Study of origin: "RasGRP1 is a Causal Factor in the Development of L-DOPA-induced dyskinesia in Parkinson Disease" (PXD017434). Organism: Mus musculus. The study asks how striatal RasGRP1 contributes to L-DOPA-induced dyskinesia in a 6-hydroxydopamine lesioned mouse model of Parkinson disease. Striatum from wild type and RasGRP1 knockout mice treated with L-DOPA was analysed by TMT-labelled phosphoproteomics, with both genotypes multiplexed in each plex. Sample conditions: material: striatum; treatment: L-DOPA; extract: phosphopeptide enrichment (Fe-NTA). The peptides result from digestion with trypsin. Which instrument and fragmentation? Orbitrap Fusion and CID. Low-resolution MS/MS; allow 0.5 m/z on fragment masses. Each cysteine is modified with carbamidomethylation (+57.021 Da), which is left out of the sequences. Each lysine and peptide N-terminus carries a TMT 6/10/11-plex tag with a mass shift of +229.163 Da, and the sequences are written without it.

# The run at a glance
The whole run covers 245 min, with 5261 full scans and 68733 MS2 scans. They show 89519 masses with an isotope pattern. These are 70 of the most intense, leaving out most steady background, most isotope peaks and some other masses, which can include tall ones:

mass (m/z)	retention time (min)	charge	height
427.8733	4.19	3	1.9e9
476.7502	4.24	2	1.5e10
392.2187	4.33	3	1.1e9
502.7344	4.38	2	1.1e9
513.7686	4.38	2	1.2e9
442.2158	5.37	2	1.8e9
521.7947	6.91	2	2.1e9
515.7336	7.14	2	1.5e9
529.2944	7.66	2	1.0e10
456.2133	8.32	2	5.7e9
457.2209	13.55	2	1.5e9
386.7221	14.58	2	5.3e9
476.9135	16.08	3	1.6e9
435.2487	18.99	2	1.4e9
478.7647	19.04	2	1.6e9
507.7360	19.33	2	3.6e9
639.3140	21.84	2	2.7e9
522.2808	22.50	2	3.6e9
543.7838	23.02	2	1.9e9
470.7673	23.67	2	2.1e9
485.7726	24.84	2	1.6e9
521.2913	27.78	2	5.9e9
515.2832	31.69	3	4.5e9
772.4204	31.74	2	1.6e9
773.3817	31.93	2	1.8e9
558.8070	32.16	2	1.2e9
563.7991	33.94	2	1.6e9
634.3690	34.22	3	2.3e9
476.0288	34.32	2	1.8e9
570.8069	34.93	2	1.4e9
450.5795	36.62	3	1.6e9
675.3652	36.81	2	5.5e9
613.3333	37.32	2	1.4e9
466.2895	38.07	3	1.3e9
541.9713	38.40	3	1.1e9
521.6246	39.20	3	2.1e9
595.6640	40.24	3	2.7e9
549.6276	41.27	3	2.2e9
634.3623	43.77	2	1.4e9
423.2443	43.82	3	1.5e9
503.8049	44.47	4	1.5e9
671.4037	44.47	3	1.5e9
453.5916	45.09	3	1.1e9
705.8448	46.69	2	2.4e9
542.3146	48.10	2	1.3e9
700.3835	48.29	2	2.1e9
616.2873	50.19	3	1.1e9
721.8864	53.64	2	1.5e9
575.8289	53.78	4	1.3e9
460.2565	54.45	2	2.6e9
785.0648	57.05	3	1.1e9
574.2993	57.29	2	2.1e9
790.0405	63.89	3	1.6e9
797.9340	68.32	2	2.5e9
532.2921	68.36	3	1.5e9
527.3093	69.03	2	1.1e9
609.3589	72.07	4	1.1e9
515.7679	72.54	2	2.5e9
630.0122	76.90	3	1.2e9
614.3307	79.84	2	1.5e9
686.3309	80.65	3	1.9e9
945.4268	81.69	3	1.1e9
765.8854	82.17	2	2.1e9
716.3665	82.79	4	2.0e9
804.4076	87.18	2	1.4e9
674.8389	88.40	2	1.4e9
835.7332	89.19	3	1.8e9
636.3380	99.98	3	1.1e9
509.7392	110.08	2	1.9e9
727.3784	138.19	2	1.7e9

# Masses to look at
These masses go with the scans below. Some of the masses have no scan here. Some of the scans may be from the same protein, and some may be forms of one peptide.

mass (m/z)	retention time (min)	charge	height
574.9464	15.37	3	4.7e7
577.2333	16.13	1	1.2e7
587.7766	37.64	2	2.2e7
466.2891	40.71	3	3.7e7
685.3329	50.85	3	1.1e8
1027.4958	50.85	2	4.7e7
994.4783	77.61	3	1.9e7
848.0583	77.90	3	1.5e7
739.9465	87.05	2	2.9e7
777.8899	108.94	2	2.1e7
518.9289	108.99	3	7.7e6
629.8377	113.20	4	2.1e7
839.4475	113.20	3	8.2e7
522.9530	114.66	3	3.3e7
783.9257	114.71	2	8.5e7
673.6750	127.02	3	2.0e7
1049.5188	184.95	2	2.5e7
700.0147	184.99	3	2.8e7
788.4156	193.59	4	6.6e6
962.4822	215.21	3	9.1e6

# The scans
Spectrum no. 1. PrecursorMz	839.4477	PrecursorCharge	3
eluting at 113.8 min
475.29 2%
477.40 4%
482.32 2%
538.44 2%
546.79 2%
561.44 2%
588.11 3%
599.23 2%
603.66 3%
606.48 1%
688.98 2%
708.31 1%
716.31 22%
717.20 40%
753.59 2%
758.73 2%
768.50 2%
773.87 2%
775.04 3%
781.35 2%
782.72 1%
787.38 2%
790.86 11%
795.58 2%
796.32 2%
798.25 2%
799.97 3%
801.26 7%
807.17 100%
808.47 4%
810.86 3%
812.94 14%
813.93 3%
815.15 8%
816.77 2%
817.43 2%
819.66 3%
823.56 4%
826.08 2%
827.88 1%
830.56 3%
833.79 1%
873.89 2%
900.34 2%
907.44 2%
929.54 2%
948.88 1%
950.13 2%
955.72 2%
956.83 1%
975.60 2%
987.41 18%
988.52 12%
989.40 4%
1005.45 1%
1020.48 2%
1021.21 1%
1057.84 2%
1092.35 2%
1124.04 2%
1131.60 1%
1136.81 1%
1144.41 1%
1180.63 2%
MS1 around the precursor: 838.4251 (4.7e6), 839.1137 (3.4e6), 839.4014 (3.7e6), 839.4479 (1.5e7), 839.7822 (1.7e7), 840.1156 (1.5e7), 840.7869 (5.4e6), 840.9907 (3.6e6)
Annotated peaks: 477.40 [y2 +TK], 1020.48 [b14 2+], 987.41 [b8-H3PO4], 716.31 [b5 or y8 2+], 988.52 [b8-H3PO4 isotope]
Proposed sequence: SSAIQMGT[+79.9663]PELEKETK (0.70); alternatively SS[+79.9663]AIQMGTPELEKETK (0.15); alternatively S[+79.9663]SAIQMGTPELEKETK (0.10)
From: A-kinase anchor protein 5 (Akap5, D3YVF0)

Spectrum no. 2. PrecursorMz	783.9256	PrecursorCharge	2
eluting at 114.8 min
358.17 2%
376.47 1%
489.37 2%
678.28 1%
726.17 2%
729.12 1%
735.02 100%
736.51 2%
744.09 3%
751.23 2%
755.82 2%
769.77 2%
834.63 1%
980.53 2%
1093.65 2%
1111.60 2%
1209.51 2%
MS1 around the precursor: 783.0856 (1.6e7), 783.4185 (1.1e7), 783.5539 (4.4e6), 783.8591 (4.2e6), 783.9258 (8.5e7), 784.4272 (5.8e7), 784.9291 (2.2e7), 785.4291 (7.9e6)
Annotated peaks: 489.37 [y2 +IK], 358.17 [b1 +Q], 1111.60 [y9-H3PO4], 980.53 [b8-H3PO4], 1093.65 [b9-H3PO4], 735.02 [parent-H3PO4 2+]
Proposed sequence: QPAGAWAS[+79.9663]IK (0.90)
From: A-kinase anchor protein 5 (Akap5, D3YVF0)

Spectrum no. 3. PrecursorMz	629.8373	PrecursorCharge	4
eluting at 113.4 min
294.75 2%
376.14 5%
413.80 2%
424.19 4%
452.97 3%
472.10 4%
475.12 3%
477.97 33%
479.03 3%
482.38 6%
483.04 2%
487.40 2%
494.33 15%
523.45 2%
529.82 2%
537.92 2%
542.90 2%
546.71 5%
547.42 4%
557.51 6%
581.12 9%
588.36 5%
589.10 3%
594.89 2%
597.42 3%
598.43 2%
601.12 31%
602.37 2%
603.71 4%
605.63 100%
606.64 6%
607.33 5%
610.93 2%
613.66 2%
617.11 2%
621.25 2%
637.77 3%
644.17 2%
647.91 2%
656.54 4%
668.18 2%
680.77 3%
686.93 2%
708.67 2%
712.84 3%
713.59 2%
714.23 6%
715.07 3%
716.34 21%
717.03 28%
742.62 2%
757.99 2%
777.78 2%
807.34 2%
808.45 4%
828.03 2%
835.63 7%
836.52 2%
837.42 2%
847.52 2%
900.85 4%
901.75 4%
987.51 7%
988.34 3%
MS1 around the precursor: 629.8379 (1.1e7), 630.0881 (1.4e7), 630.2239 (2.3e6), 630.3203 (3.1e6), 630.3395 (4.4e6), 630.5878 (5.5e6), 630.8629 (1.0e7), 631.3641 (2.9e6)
Annotated peaks: 477.97 [y8 3+], 835.63 [y10 2+ +GT[+79.9663]], 601.12 [y11 3+ +M], 475.12 [b3 +SSA], 716.34 [b5 +IQ], 847.52 [b6 +M], 712.84 [b11 2+], 987.51 [b8-H3PO4], 494.33 [b8-H3PO4 2+], 542.90 [b9-H3PO4 2+], 607.33 [b10-H3PO4 2+], 605.63 [parent-H3PO4 4+], 988.34 [b8-H3PO4 isotope]
Proposed sequence: SSAIQMGT[+79.9663]PELEKETK (0.99)
From: A-kinase anchor protein 5 (Akap5, D3YVF0)

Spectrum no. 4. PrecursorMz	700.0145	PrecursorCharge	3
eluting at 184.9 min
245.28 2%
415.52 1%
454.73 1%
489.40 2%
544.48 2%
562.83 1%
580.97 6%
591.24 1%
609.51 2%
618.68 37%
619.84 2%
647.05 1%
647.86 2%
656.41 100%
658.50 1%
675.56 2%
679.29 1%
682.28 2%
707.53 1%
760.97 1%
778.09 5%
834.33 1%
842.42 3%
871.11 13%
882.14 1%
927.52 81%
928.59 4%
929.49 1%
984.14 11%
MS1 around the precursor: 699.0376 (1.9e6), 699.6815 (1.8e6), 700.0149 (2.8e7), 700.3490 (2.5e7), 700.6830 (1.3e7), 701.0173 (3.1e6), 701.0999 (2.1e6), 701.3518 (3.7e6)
Annotated peaks: 245.28 [y2 +IL], 778.09 [b11 2+], 842.42 [b12 2+ +E], 871.11 [b13 2+ +G], 927.52 [b14 2+ +L], 984.14 [b15 2+ +I]
Proposed sequence: RES[+79.9663]PESEGPIYEGLIL (0.90)
From: Vacuolar protein sorting-associated protein 35 (Vps35, Q9EQH3)

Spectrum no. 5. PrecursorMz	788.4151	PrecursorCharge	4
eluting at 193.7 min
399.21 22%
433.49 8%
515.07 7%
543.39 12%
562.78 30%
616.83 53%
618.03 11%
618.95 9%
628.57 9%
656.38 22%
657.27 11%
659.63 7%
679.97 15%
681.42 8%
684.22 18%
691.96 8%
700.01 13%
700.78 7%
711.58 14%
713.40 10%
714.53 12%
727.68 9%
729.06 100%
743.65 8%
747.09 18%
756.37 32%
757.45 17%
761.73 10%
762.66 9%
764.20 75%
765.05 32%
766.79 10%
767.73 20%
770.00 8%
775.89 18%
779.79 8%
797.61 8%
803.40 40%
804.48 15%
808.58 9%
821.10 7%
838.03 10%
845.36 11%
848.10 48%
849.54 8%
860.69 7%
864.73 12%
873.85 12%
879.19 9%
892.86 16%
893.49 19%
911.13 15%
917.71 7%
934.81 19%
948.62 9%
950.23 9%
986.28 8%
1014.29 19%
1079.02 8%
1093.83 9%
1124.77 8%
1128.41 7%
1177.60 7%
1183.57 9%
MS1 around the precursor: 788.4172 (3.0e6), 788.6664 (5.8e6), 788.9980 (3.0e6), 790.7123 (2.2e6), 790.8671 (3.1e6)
Annotated peaks: 797.61 [y7], 399.21 [y7 2+], 616.83 [y12 2+], 729.06 [y14 2+ +GS[+79.9663]], 821.10 [y16 2+ +LA], 864.73 [y17 2+ +S], 892.86 [y18 2+ +G], 1014.29 [y20 2+ +LE], 1079.02 [y21 2+ +E], 1183.57 [y23 2+ +PL], 543.39 [b3 +ALE], 656.38 [b4 +L], 1124.77 [b8], 848.10 [b14 2+], 679.97 [y14-H3PO4 2+], 911.13 [b16-H3PO4 2+], 764.20 [parent-H3PO4 4+], 657.27 [b4 isotope]
Proposed sequence: ALELEPLELEGSLAGS[+79.9663]PPGLAPPPPPHR (0.98)
From: Proline-rich protein 7 (Prr7, Q3V0I2)

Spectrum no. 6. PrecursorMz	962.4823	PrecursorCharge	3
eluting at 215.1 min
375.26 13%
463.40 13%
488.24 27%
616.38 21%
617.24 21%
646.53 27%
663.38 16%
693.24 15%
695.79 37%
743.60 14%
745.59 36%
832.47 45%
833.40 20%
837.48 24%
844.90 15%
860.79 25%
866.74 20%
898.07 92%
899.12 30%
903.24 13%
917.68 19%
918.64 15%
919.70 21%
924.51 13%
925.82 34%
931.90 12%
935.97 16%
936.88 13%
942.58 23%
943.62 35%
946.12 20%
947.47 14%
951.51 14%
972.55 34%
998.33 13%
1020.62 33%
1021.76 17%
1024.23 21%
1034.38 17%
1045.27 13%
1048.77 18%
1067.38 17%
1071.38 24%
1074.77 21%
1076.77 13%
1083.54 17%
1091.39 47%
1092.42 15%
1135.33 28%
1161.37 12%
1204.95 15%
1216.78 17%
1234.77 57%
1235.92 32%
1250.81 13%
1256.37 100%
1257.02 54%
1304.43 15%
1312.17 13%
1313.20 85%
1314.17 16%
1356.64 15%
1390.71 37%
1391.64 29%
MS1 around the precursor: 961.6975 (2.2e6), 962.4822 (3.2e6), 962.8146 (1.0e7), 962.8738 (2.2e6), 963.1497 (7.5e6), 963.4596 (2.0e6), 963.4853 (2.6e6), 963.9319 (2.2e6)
Annotated peaks: 375.26 [y3 +LSR], 488.24 [y4 +L], 616.38 [y5 +Q], 745.59 [y6 +E], 832.47 [y7 +S], 1091.39 [y9 +MQ], 1020.62 [b7], 1234.77 [b9 +DV], 1390.71 [b11 +GV], 695.79 [b11 2+], 898.07 [b14 2+ +YQL], 1071.38 [b17 2+ +MQS], 1256.37 [b20 2+ +EQL], 1356.64 [b22 2+ +LS], 942.58 [y8-H2O], 833.40 [y7 isotope], 1021.76 [b7 isotope], 1092.42 [y9 isotope], 1235.92 [b9 isotope], 1391.64 [b11 isotope]
Proposed sequence: VS[+79.9663]PVNDVDVGVYQLMQSEQLLSR (0.99)
From: Charged multivesicular body protein 7 (Chmp7, Q8R1T1)

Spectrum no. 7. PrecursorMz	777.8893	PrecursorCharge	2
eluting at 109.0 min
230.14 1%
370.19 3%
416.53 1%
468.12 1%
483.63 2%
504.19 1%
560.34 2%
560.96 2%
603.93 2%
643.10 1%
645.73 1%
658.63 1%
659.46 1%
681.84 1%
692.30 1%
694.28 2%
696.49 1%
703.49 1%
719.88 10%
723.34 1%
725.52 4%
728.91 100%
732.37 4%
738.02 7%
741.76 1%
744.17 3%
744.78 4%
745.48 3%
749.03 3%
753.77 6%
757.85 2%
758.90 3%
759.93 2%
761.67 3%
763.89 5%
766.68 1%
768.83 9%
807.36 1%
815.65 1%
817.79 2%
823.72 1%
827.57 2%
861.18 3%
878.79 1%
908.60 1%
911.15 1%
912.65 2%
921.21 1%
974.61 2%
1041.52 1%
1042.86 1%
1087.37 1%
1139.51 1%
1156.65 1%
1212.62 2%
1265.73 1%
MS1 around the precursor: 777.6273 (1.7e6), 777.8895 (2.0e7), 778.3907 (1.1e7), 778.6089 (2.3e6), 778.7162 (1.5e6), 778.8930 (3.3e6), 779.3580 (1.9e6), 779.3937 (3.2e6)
Annotated peaks: 732.37 [y8], 974.61 [y10 +LE], 1156.65 [y12-H3PO4], 370.19 [b2-H3PO4], 725.52 [b5-H3PO4], 1041.52 [b9-H3PO4], 728.91 [parent-H3PO4 2+], 768.83 [parent-H2O 2+]
Proposed sequence: AS[+79.9663]LLESSAAGSPR (0.99)
From: A-kinase anchor protein 5 (Akap5, D3YVF0)

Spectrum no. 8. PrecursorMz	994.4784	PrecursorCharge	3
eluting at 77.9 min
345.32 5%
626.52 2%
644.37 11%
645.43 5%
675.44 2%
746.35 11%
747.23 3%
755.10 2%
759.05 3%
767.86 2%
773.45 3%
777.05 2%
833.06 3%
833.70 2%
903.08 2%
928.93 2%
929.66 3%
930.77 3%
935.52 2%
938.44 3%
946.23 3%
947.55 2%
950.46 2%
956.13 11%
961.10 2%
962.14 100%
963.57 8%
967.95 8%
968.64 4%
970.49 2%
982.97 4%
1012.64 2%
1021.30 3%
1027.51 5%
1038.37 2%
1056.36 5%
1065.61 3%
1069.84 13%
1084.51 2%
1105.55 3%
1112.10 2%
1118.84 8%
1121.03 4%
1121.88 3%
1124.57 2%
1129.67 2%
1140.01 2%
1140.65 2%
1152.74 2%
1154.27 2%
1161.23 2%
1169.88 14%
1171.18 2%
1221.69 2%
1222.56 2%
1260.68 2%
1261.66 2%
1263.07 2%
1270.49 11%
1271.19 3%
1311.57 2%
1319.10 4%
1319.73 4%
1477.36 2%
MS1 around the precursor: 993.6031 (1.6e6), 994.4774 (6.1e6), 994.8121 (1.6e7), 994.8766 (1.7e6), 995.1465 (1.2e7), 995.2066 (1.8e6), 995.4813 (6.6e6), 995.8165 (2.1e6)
Annotated peaks: 345.32 [y3 +GIR], 644.37 [y6 +PSN[+0.9840]], 773.45 [y7 +E], 1118.84 [y20 2+], 746.35 [b6], 1027.51 [b9 +PPS], 767.86 [b14 2+], 1169.88 [b20 2+], 1261.66 [b22 2+ +PS], 1319.10 [b23 2+ +N[+0.9840]], 1084.51 [y10-H3PO4], 1221.69 [y11-H3PO4], 1140.65 [y22-H3PO4 2+], 759.05 [b14-H2O 2+], 1056.36 [b19-H3PO4 2+], 1121.03 [b20-H3PO4 2+], 1270.49 [b23-H3PO4 2+], 1069.84 [y19 2+ or y20-H3PO4 2+], 962.14 [parent-H3PO4 3+], 645.43 [y6 isotope], 747.23 [b6 isotope], 1222.56 [y11-H3PO4 isotope]
Proposed sequence: SVTSAAPPSPATTHQHS[+79.9663]LEEPSN[+0.9840]GIR (0.75)
From: A-kinase anchor protein 5 (Akap5, D3YVF0), if the peptide is right

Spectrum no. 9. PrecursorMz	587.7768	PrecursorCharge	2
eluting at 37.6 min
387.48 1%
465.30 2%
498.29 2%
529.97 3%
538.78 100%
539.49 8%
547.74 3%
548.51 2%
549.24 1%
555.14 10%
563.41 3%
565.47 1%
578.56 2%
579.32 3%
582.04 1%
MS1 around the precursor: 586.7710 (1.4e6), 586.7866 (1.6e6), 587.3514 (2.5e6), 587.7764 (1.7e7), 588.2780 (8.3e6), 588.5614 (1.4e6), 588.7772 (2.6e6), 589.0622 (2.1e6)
Annotated peaks: 498.29 [b3-H3PO4], 538.78 [parent-H3PO4 2+]
Proposed sequence: QAS[+79.9663]FQER (0.60)
From: Glutamate receptor-interacting protein 1 (Grip1, Q925T6), if the peptide is right

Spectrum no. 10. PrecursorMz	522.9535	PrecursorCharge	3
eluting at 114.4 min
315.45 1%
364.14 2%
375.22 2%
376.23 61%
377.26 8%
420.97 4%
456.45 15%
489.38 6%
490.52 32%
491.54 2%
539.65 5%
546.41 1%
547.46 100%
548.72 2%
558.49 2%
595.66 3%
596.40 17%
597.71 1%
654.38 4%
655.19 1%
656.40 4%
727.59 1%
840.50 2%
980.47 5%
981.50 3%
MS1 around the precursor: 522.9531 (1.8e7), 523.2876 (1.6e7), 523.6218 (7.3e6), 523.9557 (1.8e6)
Annotated peaks: 376.23 [y1 +K], 489.38 [y2 +I], 656.40 [y3 +S[+79.9663]], 654.38 [b5], 840.50 [b6 +W], 420.97 [b6 2+], 456.45 [b7 2+ +A], 539.65 [b8 2+ +S[+79.9663]], 558.49 [y3-H3PO4], 980.47 [b8-H3PO4], 547.46 [b9-H3PO4 2+], 596.40 [b9 2+ or y9-H2O 2+], 490.52 [parent-H3PO4 3+], 377.26 [y1 isotope], 655.19 [b5 isotope], 981.50 [b8-H3PO4 isotope]
Proposed sequence: QPAGAWAS[+79.9663]IK (0.99)
From: A-kinase anchor protein 5 (Akap5, D3YVF0)

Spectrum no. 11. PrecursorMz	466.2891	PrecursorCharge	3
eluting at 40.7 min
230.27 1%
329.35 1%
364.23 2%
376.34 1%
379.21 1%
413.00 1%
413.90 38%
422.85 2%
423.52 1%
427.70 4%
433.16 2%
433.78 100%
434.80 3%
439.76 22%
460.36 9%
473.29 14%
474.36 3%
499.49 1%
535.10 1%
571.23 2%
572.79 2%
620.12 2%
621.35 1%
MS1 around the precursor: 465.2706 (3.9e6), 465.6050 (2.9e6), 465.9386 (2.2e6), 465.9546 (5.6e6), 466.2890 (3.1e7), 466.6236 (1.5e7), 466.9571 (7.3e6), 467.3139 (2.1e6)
Annotated peaks: nothing assigned
Proposed sequence: no reliable match

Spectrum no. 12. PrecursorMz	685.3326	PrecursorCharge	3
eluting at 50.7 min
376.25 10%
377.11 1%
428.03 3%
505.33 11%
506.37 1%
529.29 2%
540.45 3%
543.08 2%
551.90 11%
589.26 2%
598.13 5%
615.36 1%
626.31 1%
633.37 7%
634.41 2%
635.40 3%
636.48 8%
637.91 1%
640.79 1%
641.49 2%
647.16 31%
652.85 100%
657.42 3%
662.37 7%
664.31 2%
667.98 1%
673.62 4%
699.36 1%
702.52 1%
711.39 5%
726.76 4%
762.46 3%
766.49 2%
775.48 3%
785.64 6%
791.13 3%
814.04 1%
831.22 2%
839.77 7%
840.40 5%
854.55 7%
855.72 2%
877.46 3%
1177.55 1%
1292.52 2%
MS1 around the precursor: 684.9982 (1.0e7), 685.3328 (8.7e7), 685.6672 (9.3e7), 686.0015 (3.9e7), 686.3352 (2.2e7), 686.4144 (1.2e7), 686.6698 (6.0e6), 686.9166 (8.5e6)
Annotated peaks: 376.25 [y1 +K], 505.33 [y2 +E], 633.37 [y3 +Q], 762.46 [y4 +E], 877.46 [y5 +D], 551.90 [y7 2+ +PQ], 635.40 [y8 2+ +S[+79.9663]], 529.29 [b3 +PTT], 657.42 [b4 +Q], 1177.55 [b8], 589.26 [b8 2+], 647.16 [b9 2+ +D], 711.39 [b10 2+ +E], 775.48 [b11 2+ +Q], 854.55 [b6-H3PO4], 428.03 [b6-H3PO4 2+], 540.45 [b8-H3PO4 2+], 662.37 [b10-H3PO4 2+], 766.49 [b11-H2O 2+], 791.13 [b12-H3PO4 2+], 652.85 [parent-H3PO4 3+], 377.11 [y1 isotope], 506.37 [y2 isotope], 634.41 [y3 isotope], 855.72 [b6-H3PO4 isotope]
Proposed sequence: PTTQQS[+79.9663]PQDEQEK (0.99)
From: Vacuolar protein sorting-associated protein 35 (Vps35, Q9EQH3)

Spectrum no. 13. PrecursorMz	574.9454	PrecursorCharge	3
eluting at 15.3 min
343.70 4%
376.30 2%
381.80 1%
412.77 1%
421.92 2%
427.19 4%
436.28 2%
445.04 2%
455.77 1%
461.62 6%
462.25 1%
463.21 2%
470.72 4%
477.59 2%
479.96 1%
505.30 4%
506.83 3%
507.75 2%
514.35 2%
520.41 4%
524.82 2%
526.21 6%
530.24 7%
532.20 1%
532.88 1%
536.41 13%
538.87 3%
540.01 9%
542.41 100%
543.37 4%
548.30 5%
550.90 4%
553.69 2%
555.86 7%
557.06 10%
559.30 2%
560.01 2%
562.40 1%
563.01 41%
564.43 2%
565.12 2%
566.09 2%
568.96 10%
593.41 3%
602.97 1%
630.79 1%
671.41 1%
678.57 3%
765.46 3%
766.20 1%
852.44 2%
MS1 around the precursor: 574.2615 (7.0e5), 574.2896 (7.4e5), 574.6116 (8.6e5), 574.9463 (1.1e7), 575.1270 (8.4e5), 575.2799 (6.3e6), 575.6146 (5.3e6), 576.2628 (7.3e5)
Annotated peaks: 463.21 [y2 +SK], 520.41 [y3 +G], 678.57 [y5 +TG], 765.46 [y6 +S], 852.44 [y7 +S], 526.21 [b3-H3PO4], 343.70 [b4-H3PO4 2+], 542.41 [parent-H3PO4 3+], 568.96 [parent-H2O 3+]
Proposed sequence: RAS[+79.9663]CSSSTGGSK (0.80); alternatively RASCS[+79.9663]SSTGGSK (0.20)
From: Glycogen [starch] synthase, muscle (Gys1, Q9Z1E4)

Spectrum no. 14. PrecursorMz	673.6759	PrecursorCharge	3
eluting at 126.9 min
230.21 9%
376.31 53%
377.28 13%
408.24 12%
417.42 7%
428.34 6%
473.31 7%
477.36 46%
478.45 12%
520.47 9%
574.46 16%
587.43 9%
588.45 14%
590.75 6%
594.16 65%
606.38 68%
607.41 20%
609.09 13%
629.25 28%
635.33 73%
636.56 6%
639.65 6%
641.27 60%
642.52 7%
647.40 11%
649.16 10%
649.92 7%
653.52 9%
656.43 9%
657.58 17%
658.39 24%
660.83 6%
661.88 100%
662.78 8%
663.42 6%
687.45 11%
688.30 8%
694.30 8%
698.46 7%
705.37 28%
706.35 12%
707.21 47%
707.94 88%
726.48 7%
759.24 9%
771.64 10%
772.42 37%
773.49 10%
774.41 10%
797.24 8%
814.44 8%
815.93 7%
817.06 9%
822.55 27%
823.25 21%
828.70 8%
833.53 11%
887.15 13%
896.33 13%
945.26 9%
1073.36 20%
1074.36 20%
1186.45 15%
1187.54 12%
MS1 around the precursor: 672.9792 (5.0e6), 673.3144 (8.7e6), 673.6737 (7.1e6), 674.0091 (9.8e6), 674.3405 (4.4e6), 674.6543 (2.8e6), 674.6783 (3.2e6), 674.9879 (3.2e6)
Annotated peaks: 376.31 [y1 +K], 477.36 [y2 +T], 606.38 [y3 +E], 705.37 [y4 +V], 833.53 [y5 +Q], 417.42 [y5 2+], 1073.36 [b7], 1186.45 [b8 +I], 594.16 [b8 2+], 707.21 [b10 2+ +QV], 822.55 [b12 2+ +ET], 687.45 [y4-H2O], 759.24 [b5-H3PO4], 609.09 [b9-H3PO4 2+], 698.46 [b10-H2O 2+], 641.27 [parent-H3PO4 3+], 377.28 [y1 isotope], 478.45 [y2 isotope], 607.41 [y3 isotope], 706.35 [y4 isotope], 1187.54 [b8 isotope]
Proposed sequence: METS[+79.9663]VSEIQVETK (0.50); alternatively METSVS[+79.9663]EIQVETK (0.25); alternatively MET[+79.9663]SVSEIQVETK (0.20)
From: A-kinase anchor protein 5 (Akap5, D3YVF0)

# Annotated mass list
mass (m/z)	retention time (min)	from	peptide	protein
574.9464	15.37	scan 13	RAS[+79.9663]CSSSTGGSK (site uncertain)	Gys1
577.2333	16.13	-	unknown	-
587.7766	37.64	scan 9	QAS[+79.9663]FQER (uncertain)	Grip1, if the peptide is right
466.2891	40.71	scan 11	unknown	-
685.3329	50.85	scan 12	PTTQQS[+79.9663]PQDEQEK	Vps35
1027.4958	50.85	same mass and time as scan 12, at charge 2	PTTQQS[+79.9663]PQDEQEK	Vps35
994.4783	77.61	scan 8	SVTSAAPPSPATTHQHS[+79.9663]LEEPSN[+0.9840]GIR (uncertain)	Akap5, if the peptide is right
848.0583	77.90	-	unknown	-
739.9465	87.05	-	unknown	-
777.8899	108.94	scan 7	AS[+79.9663]LLESSAAGSPR	Akap5
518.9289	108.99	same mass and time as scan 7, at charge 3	AS[+79.9663]LLESSAAGSPR	Akap5
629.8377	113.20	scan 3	SSAIQMGT[+79.9663]PELEKETK	Akap5
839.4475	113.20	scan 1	SSAIQMGT[+79.9663]PELEKETK (site uncertain)	Akap5
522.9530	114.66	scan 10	QPAGAWAS[+79.9663]IK	Akap5
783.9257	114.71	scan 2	QPAGAWAS[+79.9663]IK	Akap5
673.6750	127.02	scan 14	METS[+79.9663]VSEIQVETK (site uncertain)	Akap5
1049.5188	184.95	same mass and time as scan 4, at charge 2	RES[+79.9663]PESEGPIYEGLIL	Vps35
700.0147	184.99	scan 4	RES[+79.9663]PESEGPIYEGLIL	Vps35
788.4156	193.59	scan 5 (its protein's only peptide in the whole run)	ALELEPLELEGSLAGS[+79.9663]PPGLAPPPPPHR	Prr7 (rests on one peptide)
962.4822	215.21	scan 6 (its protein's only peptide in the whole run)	VS[+79.9663]PVNDVDVGVYQLMQSEQLLSR	Chmp7 (rests on one peptide)

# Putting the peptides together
- Scans 1, 2, 3, 7, 10 and 14: 4 peptides of A-kinase anchor protein 5 (Akap5, D3YVF0). These scans cover residues 1-13, 72-81, 213-228 and 241-253 of its 745 residues. Scan 8 may belong here too.
- Scans 4 and 12: 2 peptides of Vacuolar protein sorting-associated protein 35 (Vps35, Q9EQH3). These scans cover residues 2-14 and 781-796 of its 796 residues.